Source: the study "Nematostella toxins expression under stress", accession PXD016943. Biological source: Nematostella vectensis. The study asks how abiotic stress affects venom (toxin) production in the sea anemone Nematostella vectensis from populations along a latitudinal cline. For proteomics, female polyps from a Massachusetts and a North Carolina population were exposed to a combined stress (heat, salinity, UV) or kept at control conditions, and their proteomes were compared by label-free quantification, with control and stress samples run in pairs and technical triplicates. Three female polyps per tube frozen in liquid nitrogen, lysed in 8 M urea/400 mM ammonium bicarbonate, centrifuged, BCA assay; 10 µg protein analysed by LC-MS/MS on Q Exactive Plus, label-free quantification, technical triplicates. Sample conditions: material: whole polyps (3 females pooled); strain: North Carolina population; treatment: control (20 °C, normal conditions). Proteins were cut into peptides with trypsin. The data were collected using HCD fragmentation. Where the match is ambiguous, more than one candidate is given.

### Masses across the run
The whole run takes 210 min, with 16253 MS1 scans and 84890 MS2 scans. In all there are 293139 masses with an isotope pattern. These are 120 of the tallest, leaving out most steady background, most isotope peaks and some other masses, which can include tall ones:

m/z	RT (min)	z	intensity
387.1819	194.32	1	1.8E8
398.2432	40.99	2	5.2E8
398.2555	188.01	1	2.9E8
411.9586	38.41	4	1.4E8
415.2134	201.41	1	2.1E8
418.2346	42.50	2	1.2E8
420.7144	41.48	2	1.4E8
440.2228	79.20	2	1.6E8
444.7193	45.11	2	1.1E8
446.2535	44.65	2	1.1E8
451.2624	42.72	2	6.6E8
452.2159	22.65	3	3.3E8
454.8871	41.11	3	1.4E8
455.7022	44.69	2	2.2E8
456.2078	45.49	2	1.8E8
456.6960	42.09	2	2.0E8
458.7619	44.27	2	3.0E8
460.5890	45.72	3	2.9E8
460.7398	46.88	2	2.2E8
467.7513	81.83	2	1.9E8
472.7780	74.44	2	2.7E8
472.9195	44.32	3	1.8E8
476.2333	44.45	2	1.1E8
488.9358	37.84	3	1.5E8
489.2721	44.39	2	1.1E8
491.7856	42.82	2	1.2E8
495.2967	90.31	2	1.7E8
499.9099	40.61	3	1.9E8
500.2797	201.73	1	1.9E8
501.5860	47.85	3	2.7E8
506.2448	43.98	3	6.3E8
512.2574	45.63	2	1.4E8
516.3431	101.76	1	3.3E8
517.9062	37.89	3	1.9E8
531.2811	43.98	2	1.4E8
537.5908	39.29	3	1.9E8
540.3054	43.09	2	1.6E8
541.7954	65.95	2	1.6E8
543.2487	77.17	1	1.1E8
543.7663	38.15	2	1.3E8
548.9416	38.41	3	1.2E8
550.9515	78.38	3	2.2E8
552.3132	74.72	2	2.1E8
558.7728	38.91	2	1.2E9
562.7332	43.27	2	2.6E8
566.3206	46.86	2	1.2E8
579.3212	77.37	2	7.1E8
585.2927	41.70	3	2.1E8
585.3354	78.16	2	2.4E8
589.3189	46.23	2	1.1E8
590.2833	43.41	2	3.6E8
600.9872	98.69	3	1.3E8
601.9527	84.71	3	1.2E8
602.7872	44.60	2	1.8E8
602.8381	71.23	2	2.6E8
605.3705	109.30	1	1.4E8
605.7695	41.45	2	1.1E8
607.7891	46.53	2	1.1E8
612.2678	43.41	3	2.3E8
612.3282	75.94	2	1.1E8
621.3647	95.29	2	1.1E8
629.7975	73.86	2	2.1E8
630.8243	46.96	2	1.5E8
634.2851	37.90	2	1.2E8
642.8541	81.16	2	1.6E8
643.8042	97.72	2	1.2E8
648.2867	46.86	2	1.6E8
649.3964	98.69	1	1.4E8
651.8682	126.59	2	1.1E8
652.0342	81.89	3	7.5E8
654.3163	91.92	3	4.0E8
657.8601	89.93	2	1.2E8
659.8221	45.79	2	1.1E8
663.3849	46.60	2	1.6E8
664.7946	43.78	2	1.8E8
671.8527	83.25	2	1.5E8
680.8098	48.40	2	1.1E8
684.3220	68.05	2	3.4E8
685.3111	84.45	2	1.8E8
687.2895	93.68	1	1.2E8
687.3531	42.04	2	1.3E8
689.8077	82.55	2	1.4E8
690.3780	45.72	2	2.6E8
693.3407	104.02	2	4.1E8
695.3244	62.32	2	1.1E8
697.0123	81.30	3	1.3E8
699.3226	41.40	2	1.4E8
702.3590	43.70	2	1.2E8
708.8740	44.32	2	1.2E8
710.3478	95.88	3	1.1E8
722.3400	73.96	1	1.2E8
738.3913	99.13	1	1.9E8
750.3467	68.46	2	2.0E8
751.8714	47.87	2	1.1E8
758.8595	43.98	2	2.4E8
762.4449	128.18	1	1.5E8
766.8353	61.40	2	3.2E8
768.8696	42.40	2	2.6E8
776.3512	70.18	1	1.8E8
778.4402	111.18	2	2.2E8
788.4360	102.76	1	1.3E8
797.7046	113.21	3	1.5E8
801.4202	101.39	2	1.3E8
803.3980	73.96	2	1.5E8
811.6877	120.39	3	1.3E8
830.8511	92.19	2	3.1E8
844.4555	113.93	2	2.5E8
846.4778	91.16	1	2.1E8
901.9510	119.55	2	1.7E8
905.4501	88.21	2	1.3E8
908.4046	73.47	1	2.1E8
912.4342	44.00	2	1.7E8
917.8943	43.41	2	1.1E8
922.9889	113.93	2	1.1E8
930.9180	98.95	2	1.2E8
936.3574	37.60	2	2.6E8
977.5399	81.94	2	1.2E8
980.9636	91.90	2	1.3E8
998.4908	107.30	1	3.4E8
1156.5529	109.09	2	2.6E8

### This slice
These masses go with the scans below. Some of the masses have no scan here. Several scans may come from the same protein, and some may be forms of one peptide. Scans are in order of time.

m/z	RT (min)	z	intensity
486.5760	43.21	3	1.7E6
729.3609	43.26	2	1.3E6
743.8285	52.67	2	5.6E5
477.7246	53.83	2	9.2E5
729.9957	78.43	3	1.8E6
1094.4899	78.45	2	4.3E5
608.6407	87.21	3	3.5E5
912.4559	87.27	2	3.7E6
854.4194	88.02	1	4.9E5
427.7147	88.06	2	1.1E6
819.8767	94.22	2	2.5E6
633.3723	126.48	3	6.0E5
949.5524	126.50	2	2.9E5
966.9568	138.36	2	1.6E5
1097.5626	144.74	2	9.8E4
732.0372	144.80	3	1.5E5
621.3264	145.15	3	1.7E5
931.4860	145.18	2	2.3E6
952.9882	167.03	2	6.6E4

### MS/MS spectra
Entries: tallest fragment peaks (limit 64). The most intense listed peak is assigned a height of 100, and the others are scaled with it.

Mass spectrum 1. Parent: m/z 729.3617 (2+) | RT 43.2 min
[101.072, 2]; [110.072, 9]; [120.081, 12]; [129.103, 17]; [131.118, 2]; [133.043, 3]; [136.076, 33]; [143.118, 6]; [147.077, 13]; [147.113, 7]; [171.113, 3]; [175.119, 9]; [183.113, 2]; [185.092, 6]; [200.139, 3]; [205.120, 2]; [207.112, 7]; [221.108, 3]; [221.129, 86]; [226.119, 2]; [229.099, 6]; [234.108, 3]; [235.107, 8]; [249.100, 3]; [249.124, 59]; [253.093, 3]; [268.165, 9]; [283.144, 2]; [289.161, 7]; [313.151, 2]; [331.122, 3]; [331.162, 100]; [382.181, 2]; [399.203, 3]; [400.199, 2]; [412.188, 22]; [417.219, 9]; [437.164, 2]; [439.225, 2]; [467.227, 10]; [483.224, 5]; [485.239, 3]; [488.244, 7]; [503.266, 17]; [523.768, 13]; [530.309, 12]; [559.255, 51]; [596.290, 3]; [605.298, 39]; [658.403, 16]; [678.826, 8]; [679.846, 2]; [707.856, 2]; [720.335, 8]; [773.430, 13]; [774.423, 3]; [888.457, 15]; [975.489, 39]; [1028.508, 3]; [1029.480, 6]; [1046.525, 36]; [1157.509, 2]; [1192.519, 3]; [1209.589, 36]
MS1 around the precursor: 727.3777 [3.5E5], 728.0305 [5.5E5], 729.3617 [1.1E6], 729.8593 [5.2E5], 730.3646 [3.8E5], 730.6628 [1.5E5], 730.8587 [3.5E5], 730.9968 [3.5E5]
Peak identities: 175.12 (y1), 289.16 (y2), 417.22 (y3), 530.31 (y4), 658.40 (y5), 773.43 (y6), 888.46 (y7), 975.49 (y8), 488.24 (y8++), 1046.53 (y9), 523.77 (y9++), 1209.59 (y10), 605.30 (y10++), 678.83 (y11++), 249.12 (b2), 412.19 (b3), 483.22 (b4), 400.20 (y3-NH3), 1028.51 (y9-H2O), 596.29 (y10-H2O++), 221.13 (a2), 207.11 (internal-YA-CO), 235.11 (internal-YA), 437.16 (internal-YASD), 101.07 (Q immonium), 120.08 (F immonium), 136.08 (Y immonium)
Leading candidate: TFYASDDKLQNR, 99%

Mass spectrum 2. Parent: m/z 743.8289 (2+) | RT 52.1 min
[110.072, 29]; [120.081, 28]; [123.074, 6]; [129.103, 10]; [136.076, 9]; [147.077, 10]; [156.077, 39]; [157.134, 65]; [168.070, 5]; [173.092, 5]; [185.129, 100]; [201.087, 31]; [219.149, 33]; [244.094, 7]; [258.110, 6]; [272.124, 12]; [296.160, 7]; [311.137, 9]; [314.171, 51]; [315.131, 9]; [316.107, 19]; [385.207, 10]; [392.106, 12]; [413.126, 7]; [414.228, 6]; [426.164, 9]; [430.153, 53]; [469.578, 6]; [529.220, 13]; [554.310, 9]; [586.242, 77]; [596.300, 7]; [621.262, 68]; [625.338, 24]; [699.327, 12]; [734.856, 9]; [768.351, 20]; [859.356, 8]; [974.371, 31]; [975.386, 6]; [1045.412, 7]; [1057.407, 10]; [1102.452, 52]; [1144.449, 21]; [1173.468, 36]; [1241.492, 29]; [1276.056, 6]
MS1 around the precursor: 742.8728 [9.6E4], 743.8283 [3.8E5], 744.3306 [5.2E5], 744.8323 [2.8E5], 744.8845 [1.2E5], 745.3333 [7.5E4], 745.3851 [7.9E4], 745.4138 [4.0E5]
Peak identities: 156.08 (y1), 316.11 (y2), 430.15 (y3), 529.22 (y4), 586.24 (y5), 699.33 (y6), 859.36 (y7), 974.37 (y8), 1045.41 (y9), 1102.45 (y10), 1173.47 (y11), 185.13 (b2), 314.17 (b3), 385.21 (b4), 413.13 (y3-NH3), 296.16 (b3-H2O), 157.13 (a2), 173.09 (internal-AE-CO), 201.09 (internal-AE), 244.09 (internal-GAD), 258.11 (internal-EAG), 272.12 (internal-AEA), 315.13 (internal-AGAD), 110.07 (H immonium)
Leading candidate: LAEAGADC(cam)IGVNC(cam)H, 99%

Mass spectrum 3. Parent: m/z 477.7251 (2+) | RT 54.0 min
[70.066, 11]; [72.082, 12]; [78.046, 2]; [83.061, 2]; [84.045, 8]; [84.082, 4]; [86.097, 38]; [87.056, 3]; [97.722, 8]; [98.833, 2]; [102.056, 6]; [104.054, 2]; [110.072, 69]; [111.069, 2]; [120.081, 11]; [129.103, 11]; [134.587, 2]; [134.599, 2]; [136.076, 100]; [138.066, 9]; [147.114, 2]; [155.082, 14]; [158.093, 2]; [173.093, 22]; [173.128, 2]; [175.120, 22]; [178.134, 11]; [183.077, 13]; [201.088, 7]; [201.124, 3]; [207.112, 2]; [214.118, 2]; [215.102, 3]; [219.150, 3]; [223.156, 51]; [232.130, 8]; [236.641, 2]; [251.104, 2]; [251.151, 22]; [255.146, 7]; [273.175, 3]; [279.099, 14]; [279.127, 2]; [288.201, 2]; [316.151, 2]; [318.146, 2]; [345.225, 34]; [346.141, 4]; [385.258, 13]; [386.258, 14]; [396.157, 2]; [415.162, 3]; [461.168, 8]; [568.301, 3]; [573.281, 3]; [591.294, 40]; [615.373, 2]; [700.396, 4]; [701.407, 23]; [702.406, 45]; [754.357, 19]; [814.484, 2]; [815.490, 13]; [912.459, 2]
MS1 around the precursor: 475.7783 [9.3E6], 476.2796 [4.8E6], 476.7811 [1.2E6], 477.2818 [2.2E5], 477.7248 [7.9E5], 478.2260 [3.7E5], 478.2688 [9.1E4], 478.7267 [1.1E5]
Peak identities: 175.12 (y1), 288.20 (y2), 345.23 (y3), 591.29 (y5), 754.36 (y6), 201.09 (b2), 158.09 (y1-NH3), 573.28 (y5-H2O), 183.08 (b2-H2O), 346.14 (b3-H2O), 461.17 (b4-H2O), 102.06 (a1), 173.09 (a2), 251.10 (internal-YD-CO), 279.10 (internal-YD), 84.05 (E-H2O immonium), 86.10 (L/I immonium), 104.05 (M immonium), 136.08 (Y immonium)
Leading candidate: EAYDMGIR, 98%

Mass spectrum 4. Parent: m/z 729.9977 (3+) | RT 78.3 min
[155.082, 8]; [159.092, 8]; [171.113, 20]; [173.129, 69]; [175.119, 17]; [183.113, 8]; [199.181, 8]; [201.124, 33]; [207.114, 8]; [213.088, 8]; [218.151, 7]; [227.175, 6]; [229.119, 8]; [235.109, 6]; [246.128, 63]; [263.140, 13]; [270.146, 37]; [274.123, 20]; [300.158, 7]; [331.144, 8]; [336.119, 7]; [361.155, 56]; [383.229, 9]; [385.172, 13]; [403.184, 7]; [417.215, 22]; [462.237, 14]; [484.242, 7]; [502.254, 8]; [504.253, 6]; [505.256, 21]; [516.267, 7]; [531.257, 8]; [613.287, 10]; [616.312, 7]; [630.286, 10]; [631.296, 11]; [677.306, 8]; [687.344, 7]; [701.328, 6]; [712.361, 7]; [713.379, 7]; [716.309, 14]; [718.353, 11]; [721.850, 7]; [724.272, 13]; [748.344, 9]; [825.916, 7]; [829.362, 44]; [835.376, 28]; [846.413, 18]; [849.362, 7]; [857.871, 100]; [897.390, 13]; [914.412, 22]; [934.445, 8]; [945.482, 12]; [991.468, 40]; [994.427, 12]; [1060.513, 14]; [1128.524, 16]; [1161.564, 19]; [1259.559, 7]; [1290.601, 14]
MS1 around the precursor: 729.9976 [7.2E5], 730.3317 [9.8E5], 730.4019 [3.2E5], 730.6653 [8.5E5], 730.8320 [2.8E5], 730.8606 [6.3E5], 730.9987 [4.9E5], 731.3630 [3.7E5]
Peak identities: 175.12 (y1), 505.26 (y4), 677.31 (y6), 748.34 (y7), 835.38 (y8), 934.45 (y9), 991.47 (y10), 1128.52 (y11), 1259.56 (y12), 630.29 (y12++), 716.31 (y14++), 829.36 (y16++), 857.87 (y17++), 914.41 (y18++), 994.43 (y19++), 201.12 (b2), 361.16 (b3), 531.26 (b5), 849.36 (y17-NH3++), 183.11 (b2-H2O), 173.13 (a2), 155.08 (internal-GP), 171.11 (internal-IG), 246.13 (internal-LC(cam)-CO), 274.12 (internal-LC(cam)), 331.14 (internal-C(cam)IG)
Leading candidate: SLC(cam)IGPEGDMHGVSAGDC(cam)AVR, 99%

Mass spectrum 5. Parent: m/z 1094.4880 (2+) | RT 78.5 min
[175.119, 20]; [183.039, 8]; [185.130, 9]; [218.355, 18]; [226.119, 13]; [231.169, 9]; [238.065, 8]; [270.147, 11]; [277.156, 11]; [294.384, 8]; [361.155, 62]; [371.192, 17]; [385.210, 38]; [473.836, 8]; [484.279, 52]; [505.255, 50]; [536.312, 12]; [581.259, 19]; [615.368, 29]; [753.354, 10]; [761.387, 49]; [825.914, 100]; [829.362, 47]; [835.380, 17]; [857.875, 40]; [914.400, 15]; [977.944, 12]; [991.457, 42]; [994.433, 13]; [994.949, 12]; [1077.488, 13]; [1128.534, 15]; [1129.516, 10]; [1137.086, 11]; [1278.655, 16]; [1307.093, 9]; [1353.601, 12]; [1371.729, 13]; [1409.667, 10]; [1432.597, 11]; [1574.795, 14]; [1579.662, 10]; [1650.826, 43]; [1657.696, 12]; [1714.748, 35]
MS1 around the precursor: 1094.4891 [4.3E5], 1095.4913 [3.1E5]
The same neutral mass as scan 4, at another charge and at about the same time. Recurring here: that scan's y4, y8, y10, y11, y16++, y17++, y18++ and y19++.
Peak identities: 175.12 (y1), 505.26 (y4), 835.38 (y8), 991.46 (y10), 1128.53 (y11), 1657.70 (y16), 829.36 (y16++), 1714.75 (y17), 857.88 (y17++), 914.40 (y18++), 994.43 (y19++), 361.16 (b3), 1353.60 (b13)
Leading candidate: SLC(cam)IGPEGDMHGVSAGDC(cam)AVR, 90%

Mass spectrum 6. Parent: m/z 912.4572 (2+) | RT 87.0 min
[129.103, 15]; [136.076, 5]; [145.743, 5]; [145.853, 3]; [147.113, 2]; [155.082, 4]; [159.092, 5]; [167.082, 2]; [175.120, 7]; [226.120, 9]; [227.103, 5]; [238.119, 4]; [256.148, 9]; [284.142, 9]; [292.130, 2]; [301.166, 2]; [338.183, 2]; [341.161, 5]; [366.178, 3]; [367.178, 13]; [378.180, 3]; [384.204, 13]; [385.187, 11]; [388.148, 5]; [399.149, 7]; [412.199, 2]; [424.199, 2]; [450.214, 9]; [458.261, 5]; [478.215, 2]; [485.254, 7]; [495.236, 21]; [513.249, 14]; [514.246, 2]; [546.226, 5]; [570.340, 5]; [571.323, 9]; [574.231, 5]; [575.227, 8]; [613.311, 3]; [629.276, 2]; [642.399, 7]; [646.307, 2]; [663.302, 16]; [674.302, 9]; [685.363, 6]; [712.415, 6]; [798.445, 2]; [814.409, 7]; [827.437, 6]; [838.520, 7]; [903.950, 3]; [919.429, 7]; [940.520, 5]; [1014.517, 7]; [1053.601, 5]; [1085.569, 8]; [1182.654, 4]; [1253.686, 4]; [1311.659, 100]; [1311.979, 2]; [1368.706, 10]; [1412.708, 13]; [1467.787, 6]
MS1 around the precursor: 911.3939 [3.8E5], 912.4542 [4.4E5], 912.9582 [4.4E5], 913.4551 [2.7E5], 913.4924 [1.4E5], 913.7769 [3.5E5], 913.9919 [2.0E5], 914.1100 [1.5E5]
Peak identities: 175.12 (y1), 571.32 (y5), 685.36 (y6), 814.41 (y7), 1014.52 (y9), 1085.57 (y10), 1311.66 (y12), 1412.71 (y13), 226.12 (b3), 412.20 (b4), 513.25 (b5), 495.24 (b5-H2O), 384.20 (a4), 485.25 (a5), 155.08 (internal-GP), 227.10 (internal-PE), 256.15 (internal-PW-CO), 284.14 (internal-PW), 341.16 (internal-GPW), 367.18 (internal-PWT-H2O), 385.19 (internal-PWT), 159.09 (W immonium)
Leading candidate: AGPWTPEATVENPEAVR, 99%

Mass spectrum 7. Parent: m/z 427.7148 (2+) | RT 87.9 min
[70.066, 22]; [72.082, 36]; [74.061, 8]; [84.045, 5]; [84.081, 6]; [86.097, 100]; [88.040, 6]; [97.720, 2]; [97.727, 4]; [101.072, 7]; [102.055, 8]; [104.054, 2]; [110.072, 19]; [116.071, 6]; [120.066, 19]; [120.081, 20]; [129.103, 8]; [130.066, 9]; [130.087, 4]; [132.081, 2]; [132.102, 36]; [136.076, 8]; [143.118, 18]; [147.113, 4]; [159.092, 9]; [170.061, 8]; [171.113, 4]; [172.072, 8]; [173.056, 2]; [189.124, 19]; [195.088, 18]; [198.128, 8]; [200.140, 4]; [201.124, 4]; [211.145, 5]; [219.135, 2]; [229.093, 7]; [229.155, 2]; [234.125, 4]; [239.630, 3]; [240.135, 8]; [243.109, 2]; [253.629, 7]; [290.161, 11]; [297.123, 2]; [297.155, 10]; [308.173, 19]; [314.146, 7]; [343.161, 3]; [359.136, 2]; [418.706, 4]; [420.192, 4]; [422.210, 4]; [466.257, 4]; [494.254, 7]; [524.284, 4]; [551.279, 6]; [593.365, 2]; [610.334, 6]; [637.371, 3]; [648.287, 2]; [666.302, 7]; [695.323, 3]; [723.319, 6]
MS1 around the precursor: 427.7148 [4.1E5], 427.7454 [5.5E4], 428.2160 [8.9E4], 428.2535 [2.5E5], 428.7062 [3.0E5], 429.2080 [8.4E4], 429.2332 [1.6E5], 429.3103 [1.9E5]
Peak identities: 132.10 (y1), 189.12 (y2), 195.09 (b2), 308.17 (b3), 494.25 (b4), 551.28 (b5), 666.30 (b6), 723.32 (b7), 171.11 (y2-H2O), 343.16 (y4-H2O), 290.16 (b3-H2O), 648.29 (b6-H2O), 466.26 (a4), 418.71 (prec-H2O++), 173.06 (internal-GD), 359.14 (internal-WGD), 86.10 (L/I immonium), 88.04 (D immonium), 110.07 (H immonium), 159.09 (W immonium)
Leading candidate: HGLWGDGL, 98%

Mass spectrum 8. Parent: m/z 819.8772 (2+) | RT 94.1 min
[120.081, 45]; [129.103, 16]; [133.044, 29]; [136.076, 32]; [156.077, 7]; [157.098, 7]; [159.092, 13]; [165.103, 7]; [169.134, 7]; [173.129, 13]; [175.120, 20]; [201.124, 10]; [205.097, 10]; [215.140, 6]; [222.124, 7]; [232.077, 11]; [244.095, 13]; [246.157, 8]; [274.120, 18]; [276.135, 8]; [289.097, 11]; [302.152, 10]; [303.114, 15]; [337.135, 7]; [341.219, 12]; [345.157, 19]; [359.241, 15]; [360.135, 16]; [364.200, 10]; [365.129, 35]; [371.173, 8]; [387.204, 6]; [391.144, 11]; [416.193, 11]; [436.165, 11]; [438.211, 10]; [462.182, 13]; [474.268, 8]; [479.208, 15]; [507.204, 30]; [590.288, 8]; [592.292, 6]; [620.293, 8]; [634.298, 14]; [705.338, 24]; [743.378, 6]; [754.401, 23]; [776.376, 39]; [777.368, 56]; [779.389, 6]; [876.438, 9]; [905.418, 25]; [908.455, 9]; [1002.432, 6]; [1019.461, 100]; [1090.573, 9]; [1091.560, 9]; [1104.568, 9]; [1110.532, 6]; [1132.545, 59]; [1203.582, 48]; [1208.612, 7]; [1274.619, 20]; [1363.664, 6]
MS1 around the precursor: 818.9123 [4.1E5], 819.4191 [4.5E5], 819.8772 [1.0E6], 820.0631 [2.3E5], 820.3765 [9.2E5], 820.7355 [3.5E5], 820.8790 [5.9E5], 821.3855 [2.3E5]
Peak identities: 175.12 (y1), 246.16 (y2), 359.24 (y3), 474.27 (y4), 634.30 (y5), 705.34 (y6), 776.38 (y7), 905.42 (y8), 1019.46 (y9), 1132.55 (y10), 1203.58 (y11), 1274.62 (y12), 205.10 (b2), 365.13 (b3), 436.17 (b4), 507.20 (b5), 620.29 (b6), 1002.43 (y9-NH3), 337.14 (a3), 479.21 (a5), 592.29 (a6), 232.08 (internal-C(cam)A), 244.10 (internal-NE), 289.10 (internal-GC(cam)A), 303.11 (internal-C(cam)AA), 360.14 (internal-GC(cam)AA), 120.08 (F immonium), 133.04 (C(cam) immonium)
Leading candidate: FGC(cam)AAINEAAC(cam)DLAR, 99%

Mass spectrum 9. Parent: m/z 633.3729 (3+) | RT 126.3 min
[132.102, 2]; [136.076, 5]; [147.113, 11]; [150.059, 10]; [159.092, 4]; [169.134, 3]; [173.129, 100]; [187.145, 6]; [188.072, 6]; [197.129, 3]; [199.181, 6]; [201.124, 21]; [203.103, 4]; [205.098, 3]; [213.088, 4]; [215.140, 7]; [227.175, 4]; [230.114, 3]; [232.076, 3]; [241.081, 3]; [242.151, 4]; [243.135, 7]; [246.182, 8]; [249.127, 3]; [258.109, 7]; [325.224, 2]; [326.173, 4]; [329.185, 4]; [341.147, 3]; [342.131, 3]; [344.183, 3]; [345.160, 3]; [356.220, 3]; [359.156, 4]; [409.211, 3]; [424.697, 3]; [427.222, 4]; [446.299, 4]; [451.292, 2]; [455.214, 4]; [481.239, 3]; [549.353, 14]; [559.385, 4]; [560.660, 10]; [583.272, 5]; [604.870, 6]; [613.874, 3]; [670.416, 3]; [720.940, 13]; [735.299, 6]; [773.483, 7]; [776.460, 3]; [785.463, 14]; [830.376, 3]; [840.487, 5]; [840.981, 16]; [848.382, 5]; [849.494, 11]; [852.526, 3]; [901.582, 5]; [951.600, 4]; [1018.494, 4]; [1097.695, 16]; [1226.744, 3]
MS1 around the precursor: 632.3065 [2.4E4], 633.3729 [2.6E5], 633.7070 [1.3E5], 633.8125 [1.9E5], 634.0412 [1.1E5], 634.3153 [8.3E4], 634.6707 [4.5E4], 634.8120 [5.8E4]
Peak identities: 147.11 (y1), 246.18 (y2), 446.30 (y4), 559.39 (y5), 773.48 (y7), 901.58 (y8), 451.29 (y8++), 1097.70 (y10), 549.35 (y10++), 1226.74 (y11), 613.87 (y11++), 670.42 (y12++), 720.94 (y13++), 785.46 (y14++), 849.49 (y15++), 201.12 (b2), 329.19 (b3), 215.14 (y4-NH3++), 604.87 (y11-H2O++), 776.46 (y14-H2O++), 840.49 (y15-H2O++), 840.98 (y15-NH3++), 173.13 (a2), 169.13 (internal-PV-CO), 197.13 (internal-PV), 230.11 (internal-QE-CO), 242.15 (internal-LQ), 243.14 (internal-LE), 258.11 (internal-QE), 325.22 (internal-PVK), 326.17 (internal-EPV), 341.15 (internal-QET-H2O), 344.18 (internal-ETL), 359.16 (internal-QET)
Leading candidate: SLQETLEPVKDVLSLVK, 99%

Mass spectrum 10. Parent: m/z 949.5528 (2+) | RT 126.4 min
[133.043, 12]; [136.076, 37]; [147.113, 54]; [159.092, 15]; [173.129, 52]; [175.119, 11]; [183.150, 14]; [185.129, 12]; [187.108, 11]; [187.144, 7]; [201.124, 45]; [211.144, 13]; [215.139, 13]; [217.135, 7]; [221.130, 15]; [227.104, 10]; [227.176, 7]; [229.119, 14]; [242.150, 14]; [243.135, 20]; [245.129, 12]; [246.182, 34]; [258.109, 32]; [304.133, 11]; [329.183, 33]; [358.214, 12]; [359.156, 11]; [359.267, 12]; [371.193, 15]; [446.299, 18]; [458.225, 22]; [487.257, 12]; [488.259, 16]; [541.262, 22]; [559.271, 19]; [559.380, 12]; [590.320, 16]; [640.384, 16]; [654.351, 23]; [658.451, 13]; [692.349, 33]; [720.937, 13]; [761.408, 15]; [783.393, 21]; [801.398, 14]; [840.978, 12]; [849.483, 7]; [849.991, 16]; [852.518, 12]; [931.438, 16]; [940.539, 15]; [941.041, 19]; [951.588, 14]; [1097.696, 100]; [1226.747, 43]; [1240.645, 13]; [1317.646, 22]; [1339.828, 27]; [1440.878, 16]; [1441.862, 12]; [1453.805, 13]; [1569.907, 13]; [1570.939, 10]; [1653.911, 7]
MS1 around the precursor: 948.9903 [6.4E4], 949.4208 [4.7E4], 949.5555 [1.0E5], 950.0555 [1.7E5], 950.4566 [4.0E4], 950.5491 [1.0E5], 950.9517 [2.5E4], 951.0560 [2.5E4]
Same neutral mass as scan 9, at another charge and at about the same time. Shared peaks include that scan's y1, y2, y4, y5, y10, y11, y13++ and y15++.
Peak identities: 147.11 (y1), 246.18 (y2), 359.27 (y3), 446.30 (y4), 559.38 (y5), 658.45 (y6), 1097.70 (y10), 1226.75 (y11), 1339.83 (y12), 1440.88 (y13), 720.94 (y13++), 1569.91 (y14), 849.48 (y15++), 201.12 (b2), 329.18 (b3), 458.23 (b4), 559.27 (b5), 801.40 (b7), 1240.65 (b11), 840.98 (y15-NH3++), 541.26 (b5-H2O), 654.35 (b6-H2O), 783.39 (b7-H2O), 761.41 (b14-H2O++), 173.13 (a2), 940.54 (prec-H2O++), 941.04 (prec-NH3++), 187.14 (internal-TL-CO), 215.14 (internal-TL), 227.10 (internal-EP), 242.15 (internal-LQ), 243.14 (internal-LE), 258.11 (internal-QE), 359.16 (internal-QET), 371.19 (internal-LQE)
Leading candidate: SLQETLEPVKDVLSLVK, 99%

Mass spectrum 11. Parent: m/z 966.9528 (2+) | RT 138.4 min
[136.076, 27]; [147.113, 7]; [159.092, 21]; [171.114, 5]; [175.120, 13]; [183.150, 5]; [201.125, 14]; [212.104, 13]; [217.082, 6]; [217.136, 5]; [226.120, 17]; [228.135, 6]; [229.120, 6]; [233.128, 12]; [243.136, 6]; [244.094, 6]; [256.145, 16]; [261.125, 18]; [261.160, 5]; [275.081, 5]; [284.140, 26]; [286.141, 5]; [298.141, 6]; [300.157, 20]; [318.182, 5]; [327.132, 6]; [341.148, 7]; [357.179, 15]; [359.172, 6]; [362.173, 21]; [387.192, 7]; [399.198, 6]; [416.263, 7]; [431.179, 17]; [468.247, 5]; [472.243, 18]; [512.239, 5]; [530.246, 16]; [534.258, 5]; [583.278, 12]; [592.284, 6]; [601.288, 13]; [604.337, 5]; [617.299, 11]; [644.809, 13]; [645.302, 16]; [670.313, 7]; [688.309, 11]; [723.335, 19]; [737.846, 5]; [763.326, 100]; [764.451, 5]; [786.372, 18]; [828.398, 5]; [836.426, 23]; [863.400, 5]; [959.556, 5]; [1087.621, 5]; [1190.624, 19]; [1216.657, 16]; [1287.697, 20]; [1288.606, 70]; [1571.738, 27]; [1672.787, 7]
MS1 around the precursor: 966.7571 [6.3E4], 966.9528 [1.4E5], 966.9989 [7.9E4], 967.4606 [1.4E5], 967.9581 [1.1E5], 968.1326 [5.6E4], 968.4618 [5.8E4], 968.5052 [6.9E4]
Peak identities: 175.12 (y1), 1288.61 (y10), 644.81 (y10++), 737.85 (y11++), 1571.74 (y12), 786.37 (y12++), 1672.79 (y13), 261.13 (b2), 362.17 (b3), 645.30 (b5), 233.13 (a2), 136.08 (Y immonium), 159.09 (W immonium)
Leading candidate: YPTPWPEQAMEWLER, 85%

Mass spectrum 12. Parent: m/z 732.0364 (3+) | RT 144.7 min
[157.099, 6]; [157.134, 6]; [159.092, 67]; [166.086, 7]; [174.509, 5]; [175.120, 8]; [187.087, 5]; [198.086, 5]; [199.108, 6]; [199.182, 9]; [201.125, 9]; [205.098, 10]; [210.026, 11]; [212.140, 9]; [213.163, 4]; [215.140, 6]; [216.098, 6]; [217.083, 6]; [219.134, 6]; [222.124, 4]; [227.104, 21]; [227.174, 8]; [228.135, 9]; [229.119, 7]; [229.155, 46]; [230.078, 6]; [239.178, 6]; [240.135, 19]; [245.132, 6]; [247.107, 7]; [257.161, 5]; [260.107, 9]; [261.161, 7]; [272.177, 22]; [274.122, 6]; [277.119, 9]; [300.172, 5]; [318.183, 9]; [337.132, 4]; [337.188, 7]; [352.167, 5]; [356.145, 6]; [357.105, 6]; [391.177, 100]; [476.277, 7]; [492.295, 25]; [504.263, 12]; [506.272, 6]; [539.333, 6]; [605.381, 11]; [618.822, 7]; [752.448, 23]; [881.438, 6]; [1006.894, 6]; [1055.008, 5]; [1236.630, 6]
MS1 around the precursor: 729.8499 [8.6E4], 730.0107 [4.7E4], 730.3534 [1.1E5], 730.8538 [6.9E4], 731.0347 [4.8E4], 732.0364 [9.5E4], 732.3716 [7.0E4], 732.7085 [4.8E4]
Peak identities: 175.12 (y1), 492.30 (y4), 605.38 (y5), 752.45 (y6), 1236.63 (y10), 618.82 (y10++), 300.17 (b2), 257.16 (y2-NH3), 272.18 (a2), 318.18 (internal-AFV), 356.15 (internal-PEE), 159.09 (W immonium)
Leading candidate: WLLDQQSSPEEEFIAFVR, 90%

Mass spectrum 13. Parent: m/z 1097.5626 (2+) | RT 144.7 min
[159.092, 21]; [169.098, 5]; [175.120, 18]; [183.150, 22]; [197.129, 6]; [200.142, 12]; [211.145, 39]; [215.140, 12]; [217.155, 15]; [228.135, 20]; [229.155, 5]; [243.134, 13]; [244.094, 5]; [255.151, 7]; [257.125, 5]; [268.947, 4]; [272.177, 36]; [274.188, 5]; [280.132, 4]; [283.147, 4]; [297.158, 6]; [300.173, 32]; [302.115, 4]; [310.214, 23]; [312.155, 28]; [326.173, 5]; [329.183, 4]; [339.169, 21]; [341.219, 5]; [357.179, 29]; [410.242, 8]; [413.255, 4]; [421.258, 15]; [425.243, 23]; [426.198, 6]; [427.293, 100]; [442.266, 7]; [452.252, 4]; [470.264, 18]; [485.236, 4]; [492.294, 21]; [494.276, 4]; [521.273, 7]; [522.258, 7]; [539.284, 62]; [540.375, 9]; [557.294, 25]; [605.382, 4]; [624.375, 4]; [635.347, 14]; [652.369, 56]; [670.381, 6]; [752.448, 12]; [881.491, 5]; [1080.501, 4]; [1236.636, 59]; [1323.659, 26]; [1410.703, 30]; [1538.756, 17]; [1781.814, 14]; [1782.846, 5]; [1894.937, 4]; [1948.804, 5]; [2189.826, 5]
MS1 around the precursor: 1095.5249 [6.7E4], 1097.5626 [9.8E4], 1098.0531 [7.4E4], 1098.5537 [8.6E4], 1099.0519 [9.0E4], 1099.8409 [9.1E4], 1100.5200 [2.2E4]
Same neutral mass as scan 12, at another charge and at about the same time. Recurring here: scan 12's b2, y1, y4, y5, y6 and y10.
Peak identities: 175.12 (y1), 274.19 (y2), 421.26 (y3), 492.29 (y4), 605.38 (y5), 752.45 (y6), 881.49 (y7), 1236.64 (y10), 1323.66 (y11), 1410.70 (y12), 1538.76 (y13), 1894.94 (y16), 300.17 (b2), 413.26 (b3), 272.18 (a2), 357.18 (internal-LDQ), 470.26 (internal-LLDQ), 485.24 (internal-LDQQ), 159.09 (W immonium)
Leading candidate: WLLDQQSSPEEEFIAFVR, 90%

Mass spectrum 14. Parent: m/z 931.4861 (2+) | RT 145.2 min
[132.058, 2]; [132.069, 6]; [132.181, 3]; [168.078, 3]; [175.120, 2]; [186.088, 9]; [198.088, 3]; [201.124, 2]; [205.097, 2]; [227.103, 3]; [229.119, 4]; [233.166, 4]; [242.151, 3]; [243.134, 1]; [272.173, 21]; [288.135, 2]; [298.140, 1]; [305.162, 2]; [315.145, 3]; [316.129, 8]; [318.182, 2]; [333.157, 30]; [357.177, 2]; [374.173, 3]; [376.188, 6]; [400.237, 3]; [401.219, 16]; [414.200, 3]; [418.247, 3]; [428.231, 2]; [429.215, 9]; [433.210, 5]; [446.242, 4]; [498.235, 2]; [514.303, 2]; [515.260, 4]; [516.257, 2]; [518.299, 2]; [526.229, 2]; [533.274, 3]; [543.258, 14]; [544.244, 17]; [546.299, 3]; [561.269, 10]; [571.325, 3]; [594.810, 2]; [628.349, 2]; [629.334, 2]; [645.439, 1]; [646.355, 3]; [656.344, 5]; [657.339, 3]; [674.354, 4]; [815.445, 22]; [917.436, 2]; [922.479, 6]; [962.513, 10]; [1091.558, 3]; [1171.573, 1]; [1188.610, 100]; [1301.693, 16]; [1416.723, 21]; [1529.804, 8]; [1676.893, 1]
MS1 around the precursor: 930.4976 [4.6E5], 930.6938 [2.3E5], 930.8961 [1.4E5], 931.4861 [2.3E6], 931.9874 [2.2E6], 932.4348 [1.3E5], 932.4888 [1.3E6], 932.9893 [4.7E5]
Peak identities: 175.12 (y1), 272.17 (y2), 401.22 (y3), 514.30 (y4), 571.33 (y5), 815.45 (y7), 962.51 (y8), 1091.56 (y9), 1188.61 (y10), 594.81 (y10++), 1301.69 (y11), 1416.72 (y12), 1529.80 (y13), 186.09 (b2), 333.16 (b3), 446.24 (b4), 561.27 (b5), 674.35 (b6), 168.08 (b2-H2O), 315.15 (b3-H2O), 316.13 (b3-NH3), 428.23 (b4-H2O), 429.22 (b4-NH3), 543.26 (b5-H2O), 544.24 (b5-NH3), 656.34 (b6-H2O), 305.16 (a3), 418.25 (a4), 533.27 (a5), 646.36 (a6), 922.48 (prec-H2O++), 201.12 (internal-ID-CO), 205.10 (internal-GF), 227.10 (internal-PE), 229.12 (internal-ID), 243.13 (internal-LE), 318.18 (internal-GFI), 374.17 (internal-PEF), 376.19 (internal-FID), 433.21 (internal-GFID)
Leading candidate: QGFIDLPEFPFGLEPR, 99%

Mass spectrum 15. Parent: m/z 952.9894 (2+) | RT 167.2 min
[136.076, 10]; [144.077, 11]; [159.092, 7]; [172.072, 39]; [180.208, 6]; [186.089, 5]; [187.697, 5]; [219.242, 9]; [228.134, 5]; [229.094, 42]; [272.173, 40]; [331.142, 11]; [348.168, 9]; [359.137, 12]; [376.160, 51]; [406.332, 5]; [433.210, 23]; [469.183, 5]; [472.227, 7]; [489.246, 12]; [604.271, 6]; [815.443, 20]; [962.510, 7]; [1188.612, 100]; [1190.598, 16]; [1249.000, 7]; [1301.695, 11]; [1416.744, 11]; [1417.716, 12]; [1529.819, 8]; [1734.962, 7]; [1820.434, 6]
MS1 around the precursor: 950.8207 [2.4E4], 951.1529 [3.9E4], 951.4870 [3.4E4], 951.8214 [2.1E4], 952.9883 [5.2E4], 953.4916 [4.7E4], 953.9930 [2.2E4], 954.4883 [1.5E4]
Compared with scan 14, the neutral mass is about 43.01 Da heavier. Shared peaks include that scan's y2, y7, y8, y10, y11 and y13. Moved by the same mass: that scan's b2 to 229.09, b3 to 376.16, b4 to 489.25, b5 to 604.27.
Peak identities: 272.17 (y2), 815.44 (y7), 962.51 (y8), 1188.61 (y10), 1301.70 (y11), 1529.82 (y13), 172.07 (b1), 229.09 (b2), 376.16 (b3), 489.25 (b4), 604.27 (b5), 359.14 (b3-NH3), 472.23 (b4-NH3), 144.08 (a1), 348.17 (a3), 433.21 (internal-GFID)
Leading candidate: (carb)-QGFIDLPEFPFGLEPR, 90%

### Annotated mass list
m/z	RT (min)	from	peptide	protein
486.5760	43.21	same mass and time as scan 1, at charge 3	TFYASDDKLQNR	Hcy-binding domain-containing protein (A7RLS1)
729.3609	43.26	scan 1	TFYASDDKLQNR	Hcy-binding domain-containing protein (A7RLS1)
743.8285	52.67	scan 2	LAEAGADC(cam)IGVNC(cam)H	Hcy-binding domain-containing protein (A7RLS1)
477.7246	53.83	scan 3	EAYDMGIR	Hcy-binding domain-containing protein (A7RLS1)
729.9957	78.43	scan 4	SLC(cam)IGPEGDMHGVSAGDC(cam)AVR	Hcy-binding domain-containing protein (A7RLS1)
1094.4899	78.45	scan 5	SLC(cam)IGPEGDMHGVSAGDC(cam)AVR	Hcy-binding domain-containing protein (A7RLS1)
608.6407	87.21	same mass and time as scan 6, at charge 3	AGPWTPEATVENPEAVR	Hcy-binding domain-containing protein (A7RLS1)
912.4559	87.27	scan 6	AGPWTPEATVENPEAVR	Hcy-binding domain-containing protein (A7RLS1)
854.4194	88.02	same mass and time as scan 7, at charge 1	HGLWGDGL	Hcy-binding domain-containing protein (A7RLS1)
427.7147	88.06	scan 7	HGLWGDGL	Hcy-binding domain-containing protein (A7RLS1)
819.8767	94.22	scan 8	FGC(cam)AAINEAAC(cam)DLAR	Hcy-binding domain-containing protein (A7RLS1)
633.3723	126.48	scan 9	SLQETLEPVKDVLSLVK	Mab-21-like HhH/H2TH-like domain-containing protein (A7RP02)
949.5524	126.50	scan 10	SLQETLEPVKDVLSLVK	Mab-21-like HhH/H2TH-like domain-containing protein (A7RP02)
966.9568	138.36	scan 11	YPTPWPEQAMEWLER	Mab-21-like HhH/H2TH-like domain-containing protein (A7RP02)
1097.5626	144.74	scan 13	WLLDQQSSPEEEFIAFVR	Mab-21-like HhH/H2TH-like domain-containing protein (A7RP02)
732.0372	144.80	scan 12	WLLDQQSSPEEEFIAFVR	Mab-21-like HhH/H2TH-like domain-containing protein (A7RP02)
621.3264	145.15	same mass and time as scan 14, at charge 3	QGFIDLPEFPFGLEPR	Hcy-binding domain-containing protein (A7RLS1)
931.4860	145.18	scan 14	QGFIDLPEFPFGLEPR	Hcy-binding domain-containing protein (A7RLS1)
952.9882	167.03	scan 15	(carb)-QGFIDLPEFPFGLEPR	Hcy-binding domain-containing protein (A7RLS1)

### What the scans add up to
- Scans 1, 2, 3, 4, 5, 6, 7, 8, 14 and 15: 8 peptides of Hcy-binding domain-containing protein (NEMVEDRAFT_v1g236455, A7RLS1). These scans cover residues 35-51, 69-80, 88-102, 178-212, 253-268, 281-288 and 322-329 of its 398 residues.
- Scans 9, 10, 11, 12 and 13: 3 peptides of Mab-21-like HhH/H2TH-like domain-containing protein (NEMVEDRAFT_v1g199927, A7RP02). These scans cover residues 195-209, 499-516 and 569-585 of its 643 residues.